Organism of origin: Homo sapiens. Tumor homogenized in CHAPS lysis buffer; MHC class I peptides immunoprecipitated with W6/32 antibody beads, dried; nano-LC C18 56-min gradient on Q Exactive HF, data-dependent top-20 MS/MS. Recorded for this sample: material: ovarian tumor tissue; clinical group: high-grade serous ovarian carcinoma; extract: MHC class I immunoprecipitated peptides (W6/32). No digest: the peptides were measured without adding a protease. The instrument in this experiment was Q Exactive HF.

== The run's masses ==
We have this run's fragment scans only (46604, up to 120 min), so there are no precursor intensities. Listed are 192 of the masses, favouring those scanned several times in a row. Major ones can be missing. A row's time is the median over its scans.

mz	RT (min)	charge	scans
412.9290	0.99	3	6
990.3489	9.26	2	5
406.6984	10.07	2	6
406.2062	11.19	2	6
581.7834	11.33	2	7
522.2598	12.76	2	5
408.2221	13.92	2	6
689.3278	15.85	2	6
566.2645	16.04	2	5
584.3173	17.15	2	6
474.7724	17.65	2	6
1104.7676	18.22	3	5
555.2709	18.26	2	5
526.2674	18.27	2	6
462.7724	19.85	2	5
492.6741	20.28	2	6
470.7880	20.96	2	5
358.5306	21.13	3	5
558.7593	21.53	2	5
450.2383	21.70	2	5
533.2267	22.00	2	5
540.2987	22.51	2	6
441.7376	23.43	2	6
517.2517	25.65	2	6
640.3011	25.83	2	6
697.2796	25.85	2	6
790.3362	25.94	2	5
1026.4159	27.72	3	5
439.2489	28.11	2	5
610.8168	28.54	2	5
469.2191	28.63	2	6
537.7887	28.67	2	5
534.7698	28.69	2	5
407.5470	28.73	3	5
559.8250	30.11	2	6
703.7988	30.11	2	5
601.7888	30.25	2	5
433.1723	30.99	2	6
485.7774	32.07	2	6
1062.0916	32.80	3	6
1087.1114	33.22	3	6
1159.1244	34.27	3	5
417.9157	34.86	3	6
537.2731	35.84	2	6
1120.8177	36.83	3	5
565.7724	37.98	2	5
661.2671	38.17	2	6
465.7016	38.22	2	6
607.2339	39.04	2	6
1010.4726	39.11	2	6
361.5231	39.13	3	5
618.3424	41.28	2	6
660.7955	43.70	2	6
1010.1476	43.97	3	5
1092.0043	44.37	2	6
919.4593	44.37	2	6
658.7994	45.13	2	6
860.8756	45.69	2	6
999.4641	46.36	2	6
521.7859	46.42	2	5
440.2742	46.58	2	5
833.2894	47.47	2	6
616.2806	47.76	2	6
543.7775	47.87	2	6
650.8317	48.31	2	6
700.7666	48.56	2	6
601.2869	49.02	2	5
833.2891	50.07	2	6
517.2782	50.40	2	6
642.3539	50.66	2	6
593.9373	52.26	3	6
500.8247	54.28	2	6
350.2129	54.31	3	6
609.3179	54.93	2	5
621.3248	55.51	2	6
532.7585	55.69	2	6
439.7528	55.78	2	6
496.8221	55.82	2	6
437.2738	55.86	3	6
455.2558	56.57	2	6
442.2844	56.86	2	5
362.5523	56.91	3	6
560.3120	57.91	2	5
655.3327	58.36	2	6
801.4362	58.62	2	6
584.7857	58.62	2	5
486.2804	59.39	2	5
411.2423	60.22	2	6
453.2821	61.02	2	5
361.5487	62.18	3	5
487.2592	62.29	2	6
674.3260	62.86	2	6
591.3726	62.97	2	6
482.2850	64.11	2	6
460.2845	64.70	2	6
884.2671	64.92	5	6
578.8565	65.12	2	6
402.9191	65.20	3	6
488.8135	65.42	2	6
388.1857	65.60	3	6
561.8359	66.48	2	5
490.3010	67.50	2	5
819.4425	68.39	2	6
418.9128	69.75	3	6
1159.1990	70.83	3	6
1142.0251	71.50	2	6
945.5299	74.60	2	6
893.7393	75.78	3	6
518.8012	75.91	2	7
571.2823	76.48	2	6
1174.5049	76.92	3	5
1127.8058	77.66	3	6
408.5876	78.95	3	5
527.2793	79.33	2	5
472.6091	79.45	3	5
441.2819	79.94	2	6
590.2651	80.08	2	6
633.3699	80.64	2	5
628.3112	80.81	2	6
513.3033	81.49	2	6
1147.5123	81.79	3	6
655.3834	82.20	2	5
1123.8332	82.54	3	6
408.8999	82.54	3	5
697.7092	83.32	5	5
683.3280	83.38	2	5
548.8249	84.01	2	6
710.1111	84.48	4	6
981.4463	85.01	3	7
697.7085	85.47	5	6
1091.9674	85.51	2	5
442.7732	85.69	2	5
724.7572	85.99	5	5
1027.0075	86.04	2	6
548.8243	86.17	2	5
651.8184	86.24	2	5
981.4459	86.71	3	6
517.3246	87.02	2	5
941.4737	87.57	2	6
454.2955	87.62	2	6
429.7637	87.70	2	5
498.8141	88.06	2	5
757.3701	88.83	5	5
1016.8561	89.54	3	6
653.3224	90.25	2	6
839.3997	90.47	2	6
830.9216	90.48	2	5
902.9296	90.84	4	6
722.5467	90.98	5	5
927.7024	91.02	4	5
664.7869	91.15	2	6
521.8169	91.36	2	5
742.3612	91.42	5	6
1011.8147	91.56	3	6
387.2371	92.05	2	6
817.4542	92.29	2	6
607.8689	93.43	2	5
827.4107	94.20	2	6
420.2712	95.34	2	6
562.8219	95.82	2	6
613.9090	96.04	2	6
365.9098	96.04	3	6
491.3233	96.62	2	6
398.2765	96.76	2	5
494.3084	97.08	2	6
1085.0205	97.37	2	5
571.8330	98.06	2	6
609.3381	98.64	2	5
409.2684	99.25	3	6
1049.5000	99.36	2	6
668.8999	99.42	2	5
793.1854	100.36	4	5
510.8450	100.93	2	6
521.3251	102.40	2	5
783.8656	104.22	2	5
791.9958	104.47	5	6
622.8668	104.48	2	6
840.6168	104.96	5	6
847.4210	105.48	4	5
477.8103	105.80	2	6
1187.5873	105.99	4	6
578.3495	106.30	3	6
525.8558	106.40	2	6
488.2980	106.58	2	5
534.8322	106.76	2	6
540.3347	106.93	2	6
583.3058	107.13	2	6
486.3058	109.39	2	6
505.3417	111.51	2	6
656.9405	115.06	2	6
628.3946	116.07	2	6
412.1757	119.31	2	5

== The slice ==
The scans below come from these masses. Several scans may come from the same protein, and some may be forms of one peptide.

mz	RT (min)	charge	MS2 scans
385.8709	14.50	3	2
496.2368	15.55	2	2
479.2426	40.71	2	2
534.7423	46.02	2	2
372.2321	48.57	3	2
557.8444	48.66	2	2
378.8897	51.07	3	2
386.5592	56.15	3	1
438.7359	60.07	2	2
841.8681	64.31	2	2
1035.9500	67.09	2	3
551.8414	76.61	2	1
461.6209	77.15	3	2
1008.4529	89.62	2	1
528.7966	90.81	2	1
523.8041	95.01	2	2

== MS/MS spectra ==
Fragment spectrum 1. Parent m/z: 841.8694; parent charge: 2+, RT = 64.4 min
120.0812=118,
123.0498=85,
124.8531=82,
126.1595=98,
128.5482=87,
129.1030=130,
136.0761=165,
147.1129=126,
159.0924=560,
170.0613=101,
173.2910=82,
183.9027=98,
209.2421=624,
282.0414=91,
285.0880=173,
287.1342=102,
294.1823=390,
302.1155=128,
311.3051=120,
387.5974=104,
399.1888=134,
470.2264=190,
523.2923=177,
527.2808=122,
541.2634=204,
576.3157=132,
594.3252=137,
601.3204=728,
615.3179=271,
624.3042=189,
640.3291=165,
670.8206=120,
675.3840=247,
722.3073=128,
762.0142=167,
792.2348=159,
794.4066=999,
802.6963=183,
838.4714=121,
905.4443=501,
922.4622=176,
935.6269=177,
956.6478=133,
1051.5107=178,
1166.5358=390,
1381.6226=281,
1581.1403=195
Interpreted peaks:
147.1129: y1 +K
294.1823: y2 +F
624.3042: y5 +NSE
794.4066: y7 +GL
922.4622: y8 +Q
1051.5107: y9 +E
1166.5358: y10 +D
1381.6226: y12 +TN
302.1155: b2 +WD
129.1030: y1-18
905.4443: y8-17
120.0812: immonium F
159.0924: immonium W
Leading candidate: WDTNDEQGLNSEFK
P(correct): 99%

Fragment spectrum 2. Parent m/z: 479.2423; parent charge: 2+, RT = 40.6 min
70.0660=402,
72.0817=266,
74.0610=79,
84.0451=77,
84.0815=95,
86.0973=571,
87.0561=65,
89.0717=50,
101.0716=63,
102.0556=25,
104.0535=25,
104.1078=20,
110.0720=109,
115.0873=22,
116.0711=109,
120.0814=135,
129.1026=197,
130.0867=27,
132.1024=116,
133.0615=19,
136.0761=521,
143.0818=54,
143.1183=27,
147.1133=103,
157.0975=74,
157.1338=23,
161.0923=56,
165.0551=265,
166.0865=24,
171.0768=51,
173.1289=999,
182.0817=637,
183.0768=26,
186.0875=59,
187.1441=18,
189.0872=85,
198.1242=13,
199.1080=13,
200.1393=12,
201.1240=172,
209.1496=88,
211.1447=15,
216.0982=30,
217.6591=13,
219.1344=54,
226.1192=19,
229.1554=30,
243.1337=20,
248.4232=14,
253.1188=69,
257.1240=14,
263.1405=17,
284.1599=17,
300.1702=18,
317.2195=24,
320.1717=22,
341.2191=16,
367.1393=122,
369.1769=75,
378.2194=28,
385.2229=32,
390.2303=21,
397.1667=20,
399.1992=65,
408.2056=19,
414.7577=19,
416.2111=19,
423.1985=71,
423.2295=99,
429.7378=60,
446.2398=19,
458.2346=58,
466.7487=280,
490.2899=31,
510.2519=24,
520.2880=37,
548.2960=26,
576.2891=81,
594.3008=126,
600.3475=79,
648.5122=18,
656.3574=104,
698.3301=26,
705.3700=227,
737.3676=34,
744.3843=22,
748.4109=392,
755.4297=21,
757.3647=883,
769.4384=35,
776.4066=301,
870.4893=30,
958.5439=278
Interpreted peaks:
182.0817: y1 +Y
253.1188: y2 +A
594.3008: y6
757.3647: y7 +Y
201.1240: b2 +SL
520.2880: b4 +YR
705.3700: b7 +AGG
776.4066: b8 +A
173.1289: a2
748.4109: a8
186.0875: int(AGG)
257.1240: int(AGGA)
320.1717: int(YR)
86.0973: immonium L/I
136.0761: immonium Y
Leading candidate: SLYRAGGAY
P(correct): 98%

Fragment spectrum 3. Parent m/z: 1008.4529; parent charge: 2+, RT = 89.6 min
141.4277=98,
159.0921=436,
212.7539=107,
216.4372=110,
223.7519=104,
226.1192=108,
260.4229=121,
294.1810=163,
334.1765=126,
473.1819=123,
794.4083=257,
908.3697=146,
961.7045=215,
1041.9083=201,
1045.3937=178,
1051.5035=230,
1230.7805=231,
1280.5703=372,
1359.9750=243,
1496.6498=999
Compared with scan 1, this peptide measures about 333.17 Da heavier. The peaks in common include scan 1's y2, y7 and y9.
Interpreted peaks:
294.1810: y2 +FK
794.4083: y7
1051.5035: y9 +EQ
1280.5703: y11 +ND
1496.6498: y13 +DT
334.1765: b3 +YGL
159.0921: immonium W
Leading candidate: YGLWDTNDEQGLNSEFK
P(correct): 90%

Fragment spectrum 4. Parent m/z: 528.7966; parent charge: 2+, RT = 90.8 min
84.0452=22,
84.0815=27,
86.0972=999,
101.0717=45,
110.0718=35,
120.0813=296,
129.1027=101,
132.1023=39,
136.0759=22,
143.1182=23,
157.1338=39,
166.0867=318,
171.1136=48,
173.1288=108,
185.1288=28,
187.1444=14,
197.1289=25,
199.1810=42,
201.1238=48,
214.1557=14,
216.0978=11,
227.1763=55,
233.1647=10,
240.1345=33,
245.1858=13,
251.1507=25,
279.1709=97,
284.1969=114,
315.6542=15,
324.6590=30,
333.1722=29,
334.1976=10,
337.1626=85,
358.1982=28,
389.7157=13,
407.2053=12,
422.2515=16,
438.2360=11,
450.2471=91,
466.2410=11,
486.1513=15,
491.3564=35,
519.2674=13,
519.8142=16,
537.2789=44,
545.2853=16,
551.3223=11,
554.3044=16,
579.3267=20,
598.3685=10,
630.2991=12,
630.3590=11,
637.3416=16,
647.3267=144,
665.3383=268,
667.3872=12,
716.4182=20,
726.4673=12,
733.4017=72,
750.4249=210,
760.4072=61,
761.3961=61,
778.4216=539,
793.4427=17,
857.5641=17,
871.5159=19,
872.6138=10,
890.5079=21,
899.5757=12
Interpreted peaks:
166.0867: y1 +F
279.1709: y2 +L
337.1626: b3 +AQH
450.2471: b4 +L
537.2789: b5 +S
665.3383: b6 +Q
333.1722: b6^2+
778.4216: b7 +L
389.7157: b7^2+
519.2674: b5-18
647.3267: b6-18
324.6590: b6-17^2+
760.4072: b7-18
761.3961: b7-17
422.2515: a4
637.3416: a6
750.4249: a7
173.1288: int(LS-28)
199.1810: int(LL-28)
201.1238: int(LS)
216.0978: int(SQ)
227.1763: int(LL)
251.1507: int(HL)
466.2410: int(QHLS)
84.0452: immonium Q-17
86.0972: immonium L/I
101.0717: immonium Q
110.0718: immonium H
120.0813: immonium F
Leading candidate: AQHLSQLLF
P(correct): 99%

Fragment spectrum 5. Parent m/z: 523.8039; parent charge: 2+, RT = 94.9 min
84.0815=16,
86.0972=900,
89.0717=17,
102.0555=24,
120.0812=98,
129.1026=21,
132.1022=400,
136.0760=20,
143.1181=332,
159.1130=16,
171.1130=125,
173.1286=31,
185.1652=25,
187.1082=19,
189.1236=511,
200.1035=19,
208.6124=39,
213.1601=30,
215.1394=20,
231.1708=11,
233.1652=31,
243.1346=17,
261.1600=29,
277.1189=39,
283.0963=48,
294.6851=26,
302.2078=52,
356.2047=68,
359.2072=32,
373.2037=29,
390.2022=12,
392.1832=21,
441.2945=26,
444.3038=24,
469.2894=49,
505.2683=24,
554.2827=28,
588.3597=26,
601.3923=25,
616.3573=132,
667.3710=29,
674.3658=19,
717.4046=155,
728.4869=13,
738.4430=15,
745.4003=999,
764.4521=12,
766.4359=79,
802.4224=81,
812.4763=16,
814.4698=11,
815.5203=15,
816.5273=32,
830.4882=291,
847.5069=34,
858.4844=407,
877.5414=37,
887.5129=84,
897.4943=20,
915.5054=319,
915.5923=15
Interpreted peaks:
132.1022: y1 +L
189.1236: y2 +G
302.2078: y3 +L
847.5069: y7
200.1035: b2 +AQ
356.2047: b3 +R
469.2894: b4 +I
616.3573: b5 +F
745.4003: b6 +E
373.2037: b6^2+
858.4844: b7 +L
915.5054: b8 +G
171.1130: y2-18
897.4943: b8-18
441.2945: a4
588.3597: a5
717.4046: a6
830.4882: a7
887.5129: a8
215.1394: int(EL-28)
233.1652: int(IF-28)
243.1346: int(EL)
261.1600: int(IF)
277.1189: int(FE)
390.2022: int(IFE)
86.0972: immonium L/I
102.0555: immonium E
120.0812: immonium F
Leading candidate: AQRIFELGL
P(correct): 99%

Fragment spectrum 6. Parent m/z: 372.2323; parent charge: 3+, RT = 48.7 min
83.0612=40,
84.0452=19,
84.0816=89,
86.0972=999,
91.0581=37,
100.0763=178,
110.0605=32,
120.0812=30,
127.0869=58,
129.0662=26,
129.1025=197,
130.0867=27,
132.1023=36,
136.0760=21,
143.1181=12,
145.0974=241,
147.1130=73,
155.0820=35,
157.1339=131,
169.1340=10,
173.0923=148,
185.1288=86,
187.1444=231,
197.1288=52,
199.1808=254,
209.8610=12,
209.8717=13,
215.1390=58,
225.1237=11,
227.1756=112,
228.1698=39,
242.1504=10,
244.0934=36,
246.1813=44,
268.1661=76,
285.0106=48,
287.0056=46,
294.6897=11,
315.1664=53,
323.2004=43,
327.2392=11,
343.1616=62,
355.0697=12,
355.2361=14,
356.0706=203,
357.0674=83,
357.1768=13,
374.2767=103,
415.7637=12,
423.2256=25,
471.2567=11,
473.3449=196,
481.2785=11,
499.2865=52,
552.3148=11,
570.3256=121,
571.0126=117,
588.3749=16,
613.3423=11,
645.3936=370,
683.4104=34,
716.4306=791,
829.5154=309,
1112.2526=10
Interpreted peaks:
147.1130: y1 +K
246.1813: y2 +V
374.2767: y3 +K
473.3449: y4 +V
588.3749: y5 +D
294.6897: y5^2+
645.3936: y6 +G
323.2004: y6^2+
716.4306: y7 +A
829.5154: y8 +L
173.0923: b2 +AT
129.1025: y1-18
130.0867: y1-17
228.1698: y2-18
155.0820: b2-18
268.1661: b3-18
145.0974: a2
129.0662: int(AG)
157.1339: int(LA-28)
185.1288: int(LA)
187.1444: int(TI-28)
197.1288: int(TI-18)
199.1808: int(IL-28)
215.1390: int(TI)
227.1756: int(IL)
242.1504: int(LAG)
244.0934: int(AGD)
327.2392: int(VKV)
343.1616: int(AGDV)
355.2361: int(ILAG)
357.1768: int(LAGD)
84.0816: immonium K-17
86.0972: immonium L/I
Leading candidate: ATILAGDVKVK
P(correct): 99%

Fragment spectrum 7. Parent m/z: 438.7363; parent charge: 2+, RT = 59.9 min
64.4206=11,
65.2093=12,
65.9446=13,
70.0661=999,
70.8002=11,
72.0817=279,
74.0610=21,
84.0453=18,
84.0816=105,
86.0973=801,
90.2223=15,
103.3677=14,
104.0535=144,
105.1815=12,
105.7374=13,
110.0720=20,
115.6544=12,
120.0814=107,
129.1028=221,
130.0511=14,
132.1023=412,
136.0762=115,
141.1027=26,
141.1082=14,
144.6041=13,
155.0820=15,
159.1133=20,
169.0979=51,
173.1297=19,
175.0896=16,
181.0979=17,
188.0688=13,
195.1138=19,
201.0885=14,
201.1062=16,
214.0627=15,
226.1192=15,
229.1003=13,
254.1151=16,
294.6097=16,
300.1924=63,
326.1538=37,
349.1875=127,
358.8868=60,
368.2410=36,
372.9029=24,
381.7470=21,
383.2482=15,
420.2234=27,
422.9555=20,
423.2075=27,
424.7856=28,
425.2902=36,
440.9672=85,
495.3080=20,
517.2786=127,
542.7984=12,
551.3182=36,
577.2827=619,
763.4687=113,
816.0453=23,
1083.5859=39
Interpreted peaks:
132.1023: y1 +L
300.1924: y3 +PA
551.3182: y6 +PPG
229.1003: b2 +MP
326.1538: b3 +P
423.2075: b4 +P
577.2827: b6 +PG
201.1062: a2
141.1027: int(PA-28)
155.0820: int(PG)
169.0979: int(PA)
195.1138: int(PP)
226.1192: int(GPA)
349.1875: int(PPPG)
420.2234: int(PPGPA)
517.2786: int(PPPGPA)
70.0661: immonium P
86.0973: immonium L/I
104.0535: immonium M
Leading candidate: MPPPPGPAL
P(correct): 95%

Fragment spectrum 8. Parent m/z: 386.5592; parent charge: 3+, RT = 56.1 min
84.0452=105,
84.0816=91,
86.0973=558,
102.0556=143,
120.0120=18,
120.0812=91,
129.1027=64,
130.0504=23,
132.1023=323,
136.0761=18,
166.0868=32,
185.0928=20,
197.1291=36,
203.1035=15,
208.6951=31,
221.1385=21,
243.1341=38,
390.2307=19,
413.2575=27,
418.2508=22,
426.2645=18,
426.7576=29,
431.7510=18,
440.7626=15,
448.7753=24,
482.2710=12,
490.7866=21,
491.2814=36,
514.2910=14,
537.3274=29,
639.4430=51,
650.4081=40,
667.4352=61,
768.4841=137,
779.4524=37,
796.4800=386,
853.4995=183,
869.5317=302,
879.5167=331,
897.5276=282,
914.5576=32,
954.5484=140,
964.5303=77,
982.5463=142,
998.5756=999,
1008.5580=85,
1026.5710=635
Interpreted peaks:
132.1023: y1 +L
221.1385: b3^2+ +RQR
667.4352: b5 +LI
796.4800: b6 +E
897.5276: b7 +T
1026.5710: b8 +E
243.1341: y2-18
537.3274: b4-17
650.4081: b5-17
779.4524: b6-17
390.2307: b6-17^2+
879.5167: b7-18
1008.5580: b8-18
639.4430: a5
768.4841: a6
869.5317: a7
998.5756: a8
84.0452: immonium E-18
86.0973: immonium L/I
102.0556: immonium E
Leading candidate: RQRLIETEL
P(correct): 99%

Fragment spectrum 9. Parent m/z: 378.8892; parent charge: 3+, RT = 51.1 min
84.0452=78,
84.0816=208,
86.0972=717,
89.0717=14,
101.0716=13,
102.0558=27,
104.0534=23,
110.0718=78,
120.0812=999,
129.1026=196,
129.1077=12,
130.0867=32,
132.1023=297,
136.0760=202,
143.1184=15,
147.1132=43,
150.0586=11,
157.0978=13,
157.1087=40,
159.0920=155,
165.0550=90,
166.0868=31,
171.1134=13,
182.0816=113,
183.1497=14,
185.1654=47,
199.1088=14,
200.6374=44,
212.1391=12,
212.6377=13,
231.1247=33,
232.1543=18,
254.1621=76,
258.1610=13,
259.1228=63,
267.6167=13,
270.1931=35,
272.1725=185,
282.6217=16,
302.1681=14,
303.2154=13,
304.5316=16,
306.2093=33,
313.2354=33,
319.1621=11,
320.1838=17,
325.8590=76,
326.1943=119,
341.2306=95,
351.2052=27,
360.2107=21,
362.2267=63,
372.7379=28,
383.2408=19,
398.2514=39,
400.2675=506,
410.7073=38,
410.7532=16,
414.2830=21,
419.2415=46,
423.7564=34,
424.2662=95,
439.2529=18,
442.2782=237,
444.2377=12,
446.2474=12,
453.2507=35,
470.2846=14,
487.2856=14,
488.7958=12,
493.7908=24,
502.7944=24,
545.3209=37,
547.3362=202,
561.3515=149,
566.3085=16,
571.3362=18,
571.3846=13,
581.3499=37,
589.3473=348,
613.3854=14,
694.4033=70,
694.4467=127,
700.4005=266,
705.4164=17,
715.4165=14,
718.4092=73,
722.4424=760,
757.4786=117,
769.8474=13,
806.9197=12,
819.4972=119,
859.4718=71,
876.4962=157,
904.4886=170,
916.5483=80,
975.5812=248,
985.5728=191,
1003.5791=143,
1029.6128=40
Interpreted peaks:
132.1023: y1 +L
254.1621: b2 +RP
453.2507: b4 +AQ
581.3499: b5 +K
718.4092: b6 +H
904.4886: b7 +W
700.4005: b6-18
444.2377: b7-17^2+
876.4962: a7
84.0452: immonium Q-17
84.0816: immonium K-17
86.0972: immonium L/I
101.0716: immonium Q
110.0718: immonium H
159.0920: immonium W
Leading candidate: RPAQKHWVL
P(correct): 99%

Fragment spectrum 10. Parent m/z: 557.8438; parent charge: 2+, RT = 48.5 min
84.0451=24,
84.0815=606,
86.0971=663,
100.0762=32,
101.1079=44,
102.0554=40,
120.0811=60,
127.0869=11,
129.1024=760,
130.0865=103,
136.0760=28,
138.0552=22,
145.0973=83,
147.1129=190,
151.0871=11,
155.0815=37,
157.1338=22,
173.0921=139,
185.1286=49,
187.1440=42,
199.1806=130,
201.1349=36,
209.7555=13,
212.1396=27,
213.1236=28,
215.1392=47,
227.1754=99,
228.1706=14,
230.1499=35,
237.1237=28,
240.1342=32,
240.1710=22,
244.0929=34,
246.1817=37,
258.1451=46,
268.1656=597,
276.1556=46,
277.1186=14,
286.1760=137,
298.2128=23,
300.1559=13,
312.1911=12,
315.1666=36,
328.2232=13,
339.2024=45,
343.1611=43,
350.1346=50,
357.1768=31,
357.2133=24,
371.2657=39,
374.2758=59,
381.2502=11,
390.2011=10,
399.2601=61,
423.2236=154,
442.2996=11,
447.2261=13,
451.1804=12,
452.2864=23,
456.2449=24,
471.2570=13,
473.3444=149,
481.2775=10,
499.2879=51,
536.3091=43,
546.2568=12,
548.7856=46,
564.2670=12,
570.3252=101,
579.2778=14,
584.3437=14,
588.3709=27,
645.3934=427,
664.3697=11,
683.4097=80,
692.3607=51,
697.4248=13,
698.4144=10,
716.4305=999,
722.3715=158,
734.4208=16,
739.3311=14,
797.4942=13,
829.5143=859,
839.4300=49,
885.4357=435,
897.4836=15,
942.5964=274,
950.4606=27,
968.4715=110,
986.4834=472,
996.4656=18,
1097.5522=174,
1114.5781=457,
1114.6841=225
The same neutral mass as scan 6, in a different charge state and at about the same time. Shared peaks include that scan's y1, y2, y3, y4, y5, y6, y7 and y8.
Interpreted peaks:
147.1129: y1 +K
246.1817: y2 +V
374.2758: y3 +K
473.3444: y4 +V
588.3709: y5 +D
645.3934: y6 +G
716.4305: y7 +A
829.5143: y8 +L
942.5964: y9 +I
173.0921: b2 +AT
286.1760: b3 +I
399.2601: b4 +L
129.1024: y1-18
130.0865: y1-17
228.1706: y2-18
698.4144: y7-18
155.0815: b2-18
268.1656: b3-18
381.2502: b4-18
452.2864: b5-18
145.0973: a2
371.2657: a4
1114.6841: precursor
157.1338: int(LA-28)
185.1286: int(LA)
187.1440: int(TI-28)
199.1806: int(IL-28)
215.1392: int(TI)
227.1754: int(IL)
244.0929: int(AGD)
298.2128: int(ILA)
328.2232: int(TIL)
343.1611: int(AGDV)
357.1768: int(LAGD)
84.0815: immonium K-17
86.0971: immonium L/I
101.1079: immonium K
Leading candidate: ATILAGDVKVK
P(correct): 99%
Apparently also in the isolation window: KTYGEIFEK, 2+, precursor 557.79. Ions: b2 230.1499, y2 276.1556, y3 423.2236, y4 536.3091, b5 579.2778, b6 692.3607, y6 722.3715, b7 839.4300, y7 885.4357, b8 968.4715, y8 986.4834

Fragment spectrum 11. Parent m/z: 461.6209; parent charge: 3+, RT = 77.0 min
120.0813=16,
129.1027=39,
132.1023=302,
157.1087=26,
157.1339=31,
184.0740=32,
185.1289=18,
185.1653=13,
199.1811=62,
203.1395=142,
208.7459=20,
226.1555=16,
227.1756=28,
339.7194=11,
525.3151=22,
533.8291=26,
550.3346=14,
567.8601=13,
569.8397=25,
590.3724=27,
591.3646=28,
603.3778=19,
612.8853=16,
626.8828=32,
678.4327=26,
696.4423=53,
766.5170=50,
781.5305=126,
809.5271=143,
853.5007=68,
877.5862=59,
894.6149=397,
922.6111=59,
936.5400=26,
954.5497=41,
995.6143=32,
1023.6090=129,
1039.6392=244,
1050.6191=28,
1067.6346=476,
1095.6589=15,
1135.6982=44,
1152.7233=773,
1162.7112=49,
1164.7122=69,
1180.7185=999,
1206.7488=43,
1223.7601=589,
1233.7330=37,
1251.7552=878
Interpreted peaks:
132.1023: y1 +L
203.1395: y2 +A
853.5007: b7
954.5497: b8 +T
1067.6346: b9 +L
1180.7185: b10 +L
1251.7552: b11 +A
185.1289: y2-18
936.5400: b8-18
525.3151: b9-18^2+
1162.7112: b10-18
1039.6392: a9
1152.7233: a10
1223.7601: a11
199.1811: int(LL-28)
226.1555: int(PK)
227.1756: int(LL)
Leading candidate: RPKTVRDTLLAL
P(correct): 90%

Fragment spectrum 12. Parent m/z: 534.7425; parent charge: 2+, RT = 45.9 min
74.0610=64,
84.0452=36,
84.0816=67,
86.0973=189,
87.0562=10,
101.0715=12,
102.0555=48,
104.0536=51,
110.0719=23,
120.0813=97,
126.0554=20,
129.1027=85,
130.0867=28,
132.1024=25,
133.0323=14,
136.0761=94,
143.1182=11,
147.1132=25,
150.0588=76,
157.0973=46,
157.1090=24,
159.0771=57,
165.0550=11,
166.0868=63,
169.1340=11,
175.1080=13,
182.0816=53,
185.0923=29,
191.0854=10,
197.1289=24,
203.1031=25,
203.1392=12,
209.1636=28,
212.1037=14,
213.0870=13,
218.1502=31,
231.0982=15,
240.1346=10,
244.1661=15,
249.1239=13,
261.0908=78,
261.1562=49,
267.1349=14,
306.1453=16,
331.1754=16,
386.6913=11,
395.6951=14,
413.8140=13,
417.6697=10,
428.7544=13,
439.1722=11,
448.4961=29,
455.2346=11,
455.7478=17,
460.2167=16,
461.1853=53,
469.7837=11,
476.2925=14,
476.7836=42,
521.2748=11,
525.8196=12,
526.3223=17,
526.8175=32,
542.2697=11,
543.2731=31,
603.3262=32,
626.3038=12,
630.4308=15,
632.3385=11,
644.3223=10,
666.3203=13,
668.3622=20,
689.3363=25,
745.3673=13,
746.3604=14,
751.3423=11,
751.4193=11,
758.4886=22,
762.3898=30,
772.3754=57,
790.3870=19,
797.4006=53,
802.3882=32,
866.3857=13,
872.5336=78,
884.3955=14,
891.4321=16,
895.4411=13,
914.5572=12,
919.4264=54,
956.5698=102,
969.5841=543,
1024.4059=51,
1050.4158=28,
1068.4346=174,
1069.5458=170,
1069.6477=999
Interpreted peaks:
150.0588: y1 +M
884.3955: y7
185.0923: b2 +SP
455.2346: b4 +NR
542.2697: b5 +S
689.3363: b6 +F
790.3870: b7 +T
395.6951: b7^2+
919.4264: b8 +E
460.2167: b8^2+
261.0908: y2-18
866.3857: y7-18
772.3754: b7-18
386.6913: b7-18^2+
157.0973: a2
762.3898: a7
891.4321: a8
74.0610: immonium T
84.0452: immonium E-18
87.0562: immonium N
102.0555: immonium E
104.0536: immonium M
120.0813: immonium F
Leading candidate: SPNRSFTEM
P(correct): 90%

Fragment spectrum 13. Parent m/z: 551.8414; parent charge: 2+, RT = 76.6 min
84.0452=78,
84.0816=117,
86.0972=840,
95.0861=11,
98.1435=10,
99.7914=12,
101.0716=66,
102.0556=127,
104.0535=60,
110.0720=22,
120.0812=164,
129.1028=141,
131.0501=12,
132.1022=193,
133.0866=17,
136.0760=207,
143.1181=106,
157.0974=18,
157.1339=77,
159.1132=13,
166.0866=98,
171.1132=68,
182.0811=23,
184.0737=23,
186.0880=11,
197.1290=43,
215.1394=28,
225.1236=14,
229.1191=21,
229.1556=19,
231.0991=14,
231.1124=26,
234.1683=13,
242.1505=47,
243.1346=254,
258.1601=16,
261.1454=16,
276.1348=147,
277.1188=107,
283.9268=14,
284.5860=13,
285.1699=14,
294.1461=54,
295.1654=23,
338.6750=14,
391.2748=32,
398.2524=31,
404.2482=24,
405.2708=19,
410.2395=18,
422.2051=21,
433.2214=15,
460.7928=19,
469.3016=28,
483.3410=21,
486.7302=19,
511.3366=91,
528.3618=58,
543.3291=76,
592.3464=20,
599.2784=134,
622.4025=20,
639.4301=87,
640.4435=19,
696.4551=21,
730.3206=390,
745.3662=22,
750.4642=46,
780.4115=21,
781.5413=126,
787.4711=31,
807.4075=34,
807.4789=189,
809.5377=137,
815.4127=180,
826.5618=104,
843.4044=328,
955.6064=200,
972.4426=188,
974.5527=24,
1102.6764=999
Interpreted peaks:
166.0866: y1 +F
294.1461: y2 +Q
592.3464: y5 +KGL
285.1699: b2 +RQ
398.2524: b3 +I
511.3366: b4 +L
639.4301: b5 +K
696.4551: b6 +G
809.5377: b7 +L
405.2708: b7^2+
469.3016: b8^2+ +Q
276.1348: y2-18
277.1188: y2-17
622.4025: b5-17
460.7928: b8-17^2+
483.3410: a4
781.5413: a7
543.3291: precursor-17^2+
1102.6764: precursor
84.0452: immonium Q-17
84.0816: immonium K-17
86.0972: immonium L/I
101.0716: immonium Q
120.0812: immonium F
Leading candidate: RQILKGLQF
P(correct): 99%

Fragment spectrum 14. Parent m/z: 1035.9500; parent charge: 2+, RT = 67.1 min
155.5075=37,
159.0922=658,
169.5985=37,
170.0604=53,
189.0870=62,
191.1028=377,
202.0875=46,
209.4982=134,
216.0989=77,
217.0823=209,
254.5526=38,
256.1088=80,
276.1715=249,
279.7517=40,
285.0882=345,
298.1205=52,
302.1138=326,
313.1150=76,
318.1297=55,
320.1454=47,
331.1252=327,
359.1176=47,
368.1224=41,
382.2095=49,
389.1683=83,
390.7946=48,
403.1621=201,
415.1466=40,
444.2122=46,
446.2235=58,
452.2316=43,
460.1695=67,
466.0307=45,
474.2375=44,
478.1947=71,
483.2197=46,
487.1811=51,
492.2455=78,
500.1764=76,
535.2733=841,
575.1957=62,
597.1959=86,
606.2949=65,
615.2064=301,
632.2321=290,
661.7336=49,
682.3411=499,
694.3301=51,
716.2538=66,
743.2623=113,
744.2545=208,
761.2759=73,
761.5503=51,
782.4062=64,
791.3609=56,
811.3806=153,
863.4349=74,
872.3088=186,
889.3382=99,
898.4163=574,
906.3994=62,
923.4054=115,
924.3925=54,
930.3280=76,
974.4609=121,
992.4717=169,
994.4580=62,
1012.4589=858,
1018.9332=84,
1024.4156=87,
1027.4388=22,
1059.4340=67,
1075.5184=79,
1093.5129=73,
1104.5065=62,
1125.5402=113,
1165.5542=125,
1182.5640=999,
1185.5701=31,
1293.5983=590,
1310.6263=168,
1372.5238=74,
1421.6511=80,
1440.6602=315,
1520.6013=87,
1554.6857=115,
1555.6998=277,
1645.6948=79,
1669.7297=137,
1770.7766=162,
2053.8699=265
Against scan 1, this peptide measures about 388.16 Da heavier. Shared peaks include that scan's b2. Moved by the same mass: scan 1's y1 to 535.2733 (y5 here), y2 to 682.3411 (y6 here), y5 to 1012.4589 (y9 here), y7 to 1182.5640 (y11 here), y8 to 1310.6263 (y12 here).
Interpreted peaks:
191.1028: y2 +TA
320.1454: y3 +E
535.2733: y5 +KS
682.3411: y6 +F
811.3806: y7 +E
898.4163: y8 +S
1012.4589: y9 +N
1125.5402: y10 +L
1182.5640: y11 +G
1310.6263: y12 +Q
1554.6857: y14 +DE
302.1138: b2 +WD
403.1621: b3 +T
632.2321: b5 +ND
761.2759: b6 +E
889.3382: b7 +Q
1059.4340: b9 +GL
389.1683: y4-18
1293.5983: y12-17
1421.6511: y13-18
500.1764: b4-17
615.2064: b5-17
743.2623: b6-18
744.2545: b6-17
872.3088: b7-17
1372.5238: b12-17
1027.4388: precursor-17^2+
189.0870: int(DT-28)
216.0989: int(TN)
217.0823: int(DT)
276.1715: int(FK)
313.1150: int(DTN-18)
318.1297: int(SET)
331.1252: int(DTN)
359.1176: int(NDE)
444.2122: int(LNSE)
446.2235: int(KSET)
460.1695: int(TNDE)
478.1947: int(NSEF)
487.1811: int(NDEQ)
492.2455: int(SEFK)
159.0922: immonium W
Leading candidate: WDTNDEQGLNSEFKSETA
P(correct): 99%

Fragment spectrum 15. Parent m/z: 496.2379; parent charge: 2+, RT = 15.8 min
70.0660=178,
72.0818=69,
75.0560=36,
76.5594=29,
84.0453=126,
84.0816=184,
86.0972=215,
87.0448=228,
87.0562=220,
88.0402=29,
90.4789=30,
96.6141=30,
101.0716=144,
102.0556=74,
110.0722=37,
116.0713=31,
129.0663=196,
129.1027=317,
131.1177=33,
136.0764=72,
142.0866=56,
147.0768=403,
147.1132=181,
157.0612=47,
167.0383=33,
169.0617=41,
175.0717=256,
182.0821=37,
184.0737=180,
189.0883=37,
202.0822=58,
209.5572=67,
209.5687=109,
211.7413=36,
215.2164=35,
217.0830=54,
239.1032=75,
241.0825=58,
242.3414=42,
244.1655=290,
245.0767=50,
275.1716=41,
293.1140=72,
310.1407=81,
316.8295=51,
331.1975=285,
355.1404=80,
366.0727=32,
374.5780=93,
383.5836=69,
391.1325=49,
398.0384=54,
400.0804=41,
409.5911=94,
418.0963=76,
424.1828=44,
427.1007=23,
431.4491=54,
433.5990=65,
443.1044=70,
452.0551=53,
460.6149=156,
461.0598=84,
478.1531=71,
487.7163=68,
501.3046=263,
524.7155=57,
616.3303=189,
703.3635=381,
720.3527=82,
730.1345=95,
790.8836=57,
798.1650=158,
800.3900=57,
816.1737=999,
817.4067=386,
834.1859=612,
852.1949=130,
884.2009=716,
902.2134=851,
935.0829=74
Interpreted peaks:
147.1132: y1 +K
244.1655: y2 +P
331.1975: y3 +S
501.3046: y5 +GI
616.3303: y6 +D
703.3635: y7 +S
817.4067: y8 +N
175.0717: b2 +SS
129.1027: y1-18
157.0612: b2-18
147.0768: a2
70.0660: immonium P
84.0816: immonium K-17
86.0972: immonium L/I
87.0562: immonium N
88.0402: immonium D
Leading candidate: SSNSDGISPK
P(correct): 99%

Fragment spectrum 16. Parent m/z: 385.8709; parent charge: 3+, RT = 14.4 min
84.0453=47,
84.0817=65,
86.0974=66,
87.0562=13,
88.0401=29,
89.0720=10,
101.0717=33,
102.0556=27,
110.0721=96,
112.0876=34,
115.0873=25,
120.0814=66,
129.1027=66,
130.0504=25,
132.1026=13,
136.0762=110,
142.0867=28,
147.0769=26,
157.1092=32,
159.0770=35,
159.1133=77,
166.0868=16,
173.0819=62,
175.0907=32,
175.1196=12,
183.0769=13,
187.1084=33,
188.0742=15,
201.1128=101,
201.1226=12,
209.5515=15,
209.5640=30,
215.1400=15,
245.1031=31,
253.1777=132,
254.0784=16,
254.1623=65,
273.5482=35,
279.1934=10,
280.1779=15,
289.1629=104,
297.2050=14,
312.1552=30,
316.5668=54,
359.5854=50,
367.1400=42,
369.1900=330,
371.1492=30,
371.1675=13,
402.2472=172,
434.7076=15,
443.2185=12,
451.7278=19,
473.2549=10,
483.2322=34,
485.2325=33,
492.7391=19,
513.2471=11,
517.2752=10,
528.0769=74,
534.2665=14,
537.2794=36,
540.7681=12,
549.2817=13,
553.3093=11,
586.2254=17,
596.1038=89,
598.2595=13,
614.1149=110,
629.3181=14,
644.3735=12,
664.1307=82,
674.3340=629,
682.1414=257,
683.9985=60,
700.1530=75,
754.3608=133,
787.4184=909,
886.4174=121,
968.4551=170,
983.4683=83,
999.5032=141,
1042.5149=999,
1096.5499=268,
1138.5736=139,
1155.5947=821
Interpreted peaks:
132.1026: y1 +L
402.2472: y3 +NR
517.2752: y4 +D
787.4184: y6 +NR
451.7278: y7^2+ +D
999.5032: y8 +P
254.1623: b2 +RP
369.1900: b3 +D
483.2322: b4 +N
754.3608: b6 +RD
434.7076: b7^2+ +N
443.2185: y7-17^2+
598.2595: int(PDNRD)
86.0974: immonium L/I
87.0562: immonium N
88.0401: immonium D
112.0876: immonium R-17
Leading candidate: RPDNRDNRL
P(correct): 99%

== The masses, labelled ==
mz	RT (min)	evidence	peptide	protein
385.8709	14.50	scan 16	RPDNRDNRL	YLPM1
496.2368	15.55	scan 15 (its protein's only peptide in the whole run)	SSNSDGISPK	ATR (rests on one peptide)
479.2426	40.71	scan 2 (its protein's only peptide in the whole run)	SLYRAGGAY	LTB (rests on one peptide)
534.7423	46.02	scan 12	SPNRSFTEM	PLAA
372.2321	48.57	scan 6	ATILAGDVKVK	IRF2BP2 (or a close relative)
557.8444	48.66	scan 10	ATILAGDVKVK	IRF2BP2 (or a close relative)
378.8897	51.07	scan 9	RPAQKHWVL	CA5BP1
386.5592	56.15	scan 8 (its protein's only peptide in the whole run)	RQRLIETEL	MTCL2 (rests on one peptide)
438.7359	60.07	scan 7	MPPPPGPAL	YLPM1
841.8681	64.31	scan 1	WDTNDEQGLNSEFK	YLPM1
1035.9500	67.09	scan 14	WDTNDEQGLNSEFKSETA	YLPM1
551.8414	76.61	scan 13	RQILKGLQF	WNK1 (or a close relative)
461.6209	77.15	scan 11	RPKTVRDTLLAL	IRF2BP2
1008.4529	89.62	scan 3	YGLWDTNDEQGLNSEFK	YLPM1
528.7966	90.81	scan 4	AQHLSQLLF	HEATR3
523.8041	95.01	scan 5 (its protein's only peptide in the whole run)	AQRIFELGL	POR (rests on one peptide)

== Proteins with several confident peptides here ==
- Scans 1, 3, 7, 14 and 16: 5 peptides of YLP motif-containing protein 1 (YLPM1, P49750). These scans cover residues 107-115, 1002-1010 and 1580-1600 of its 2146 residues.
- Scans 6, 10 and 11: 2 peptides of Interferon regulatory factor 2-binding protein 2 (IRF2BP2, Q7Z5L9). These scans cover residues 301-312 and 572-582 of its 587 residues. 1 of the peptides could also come from a close relative.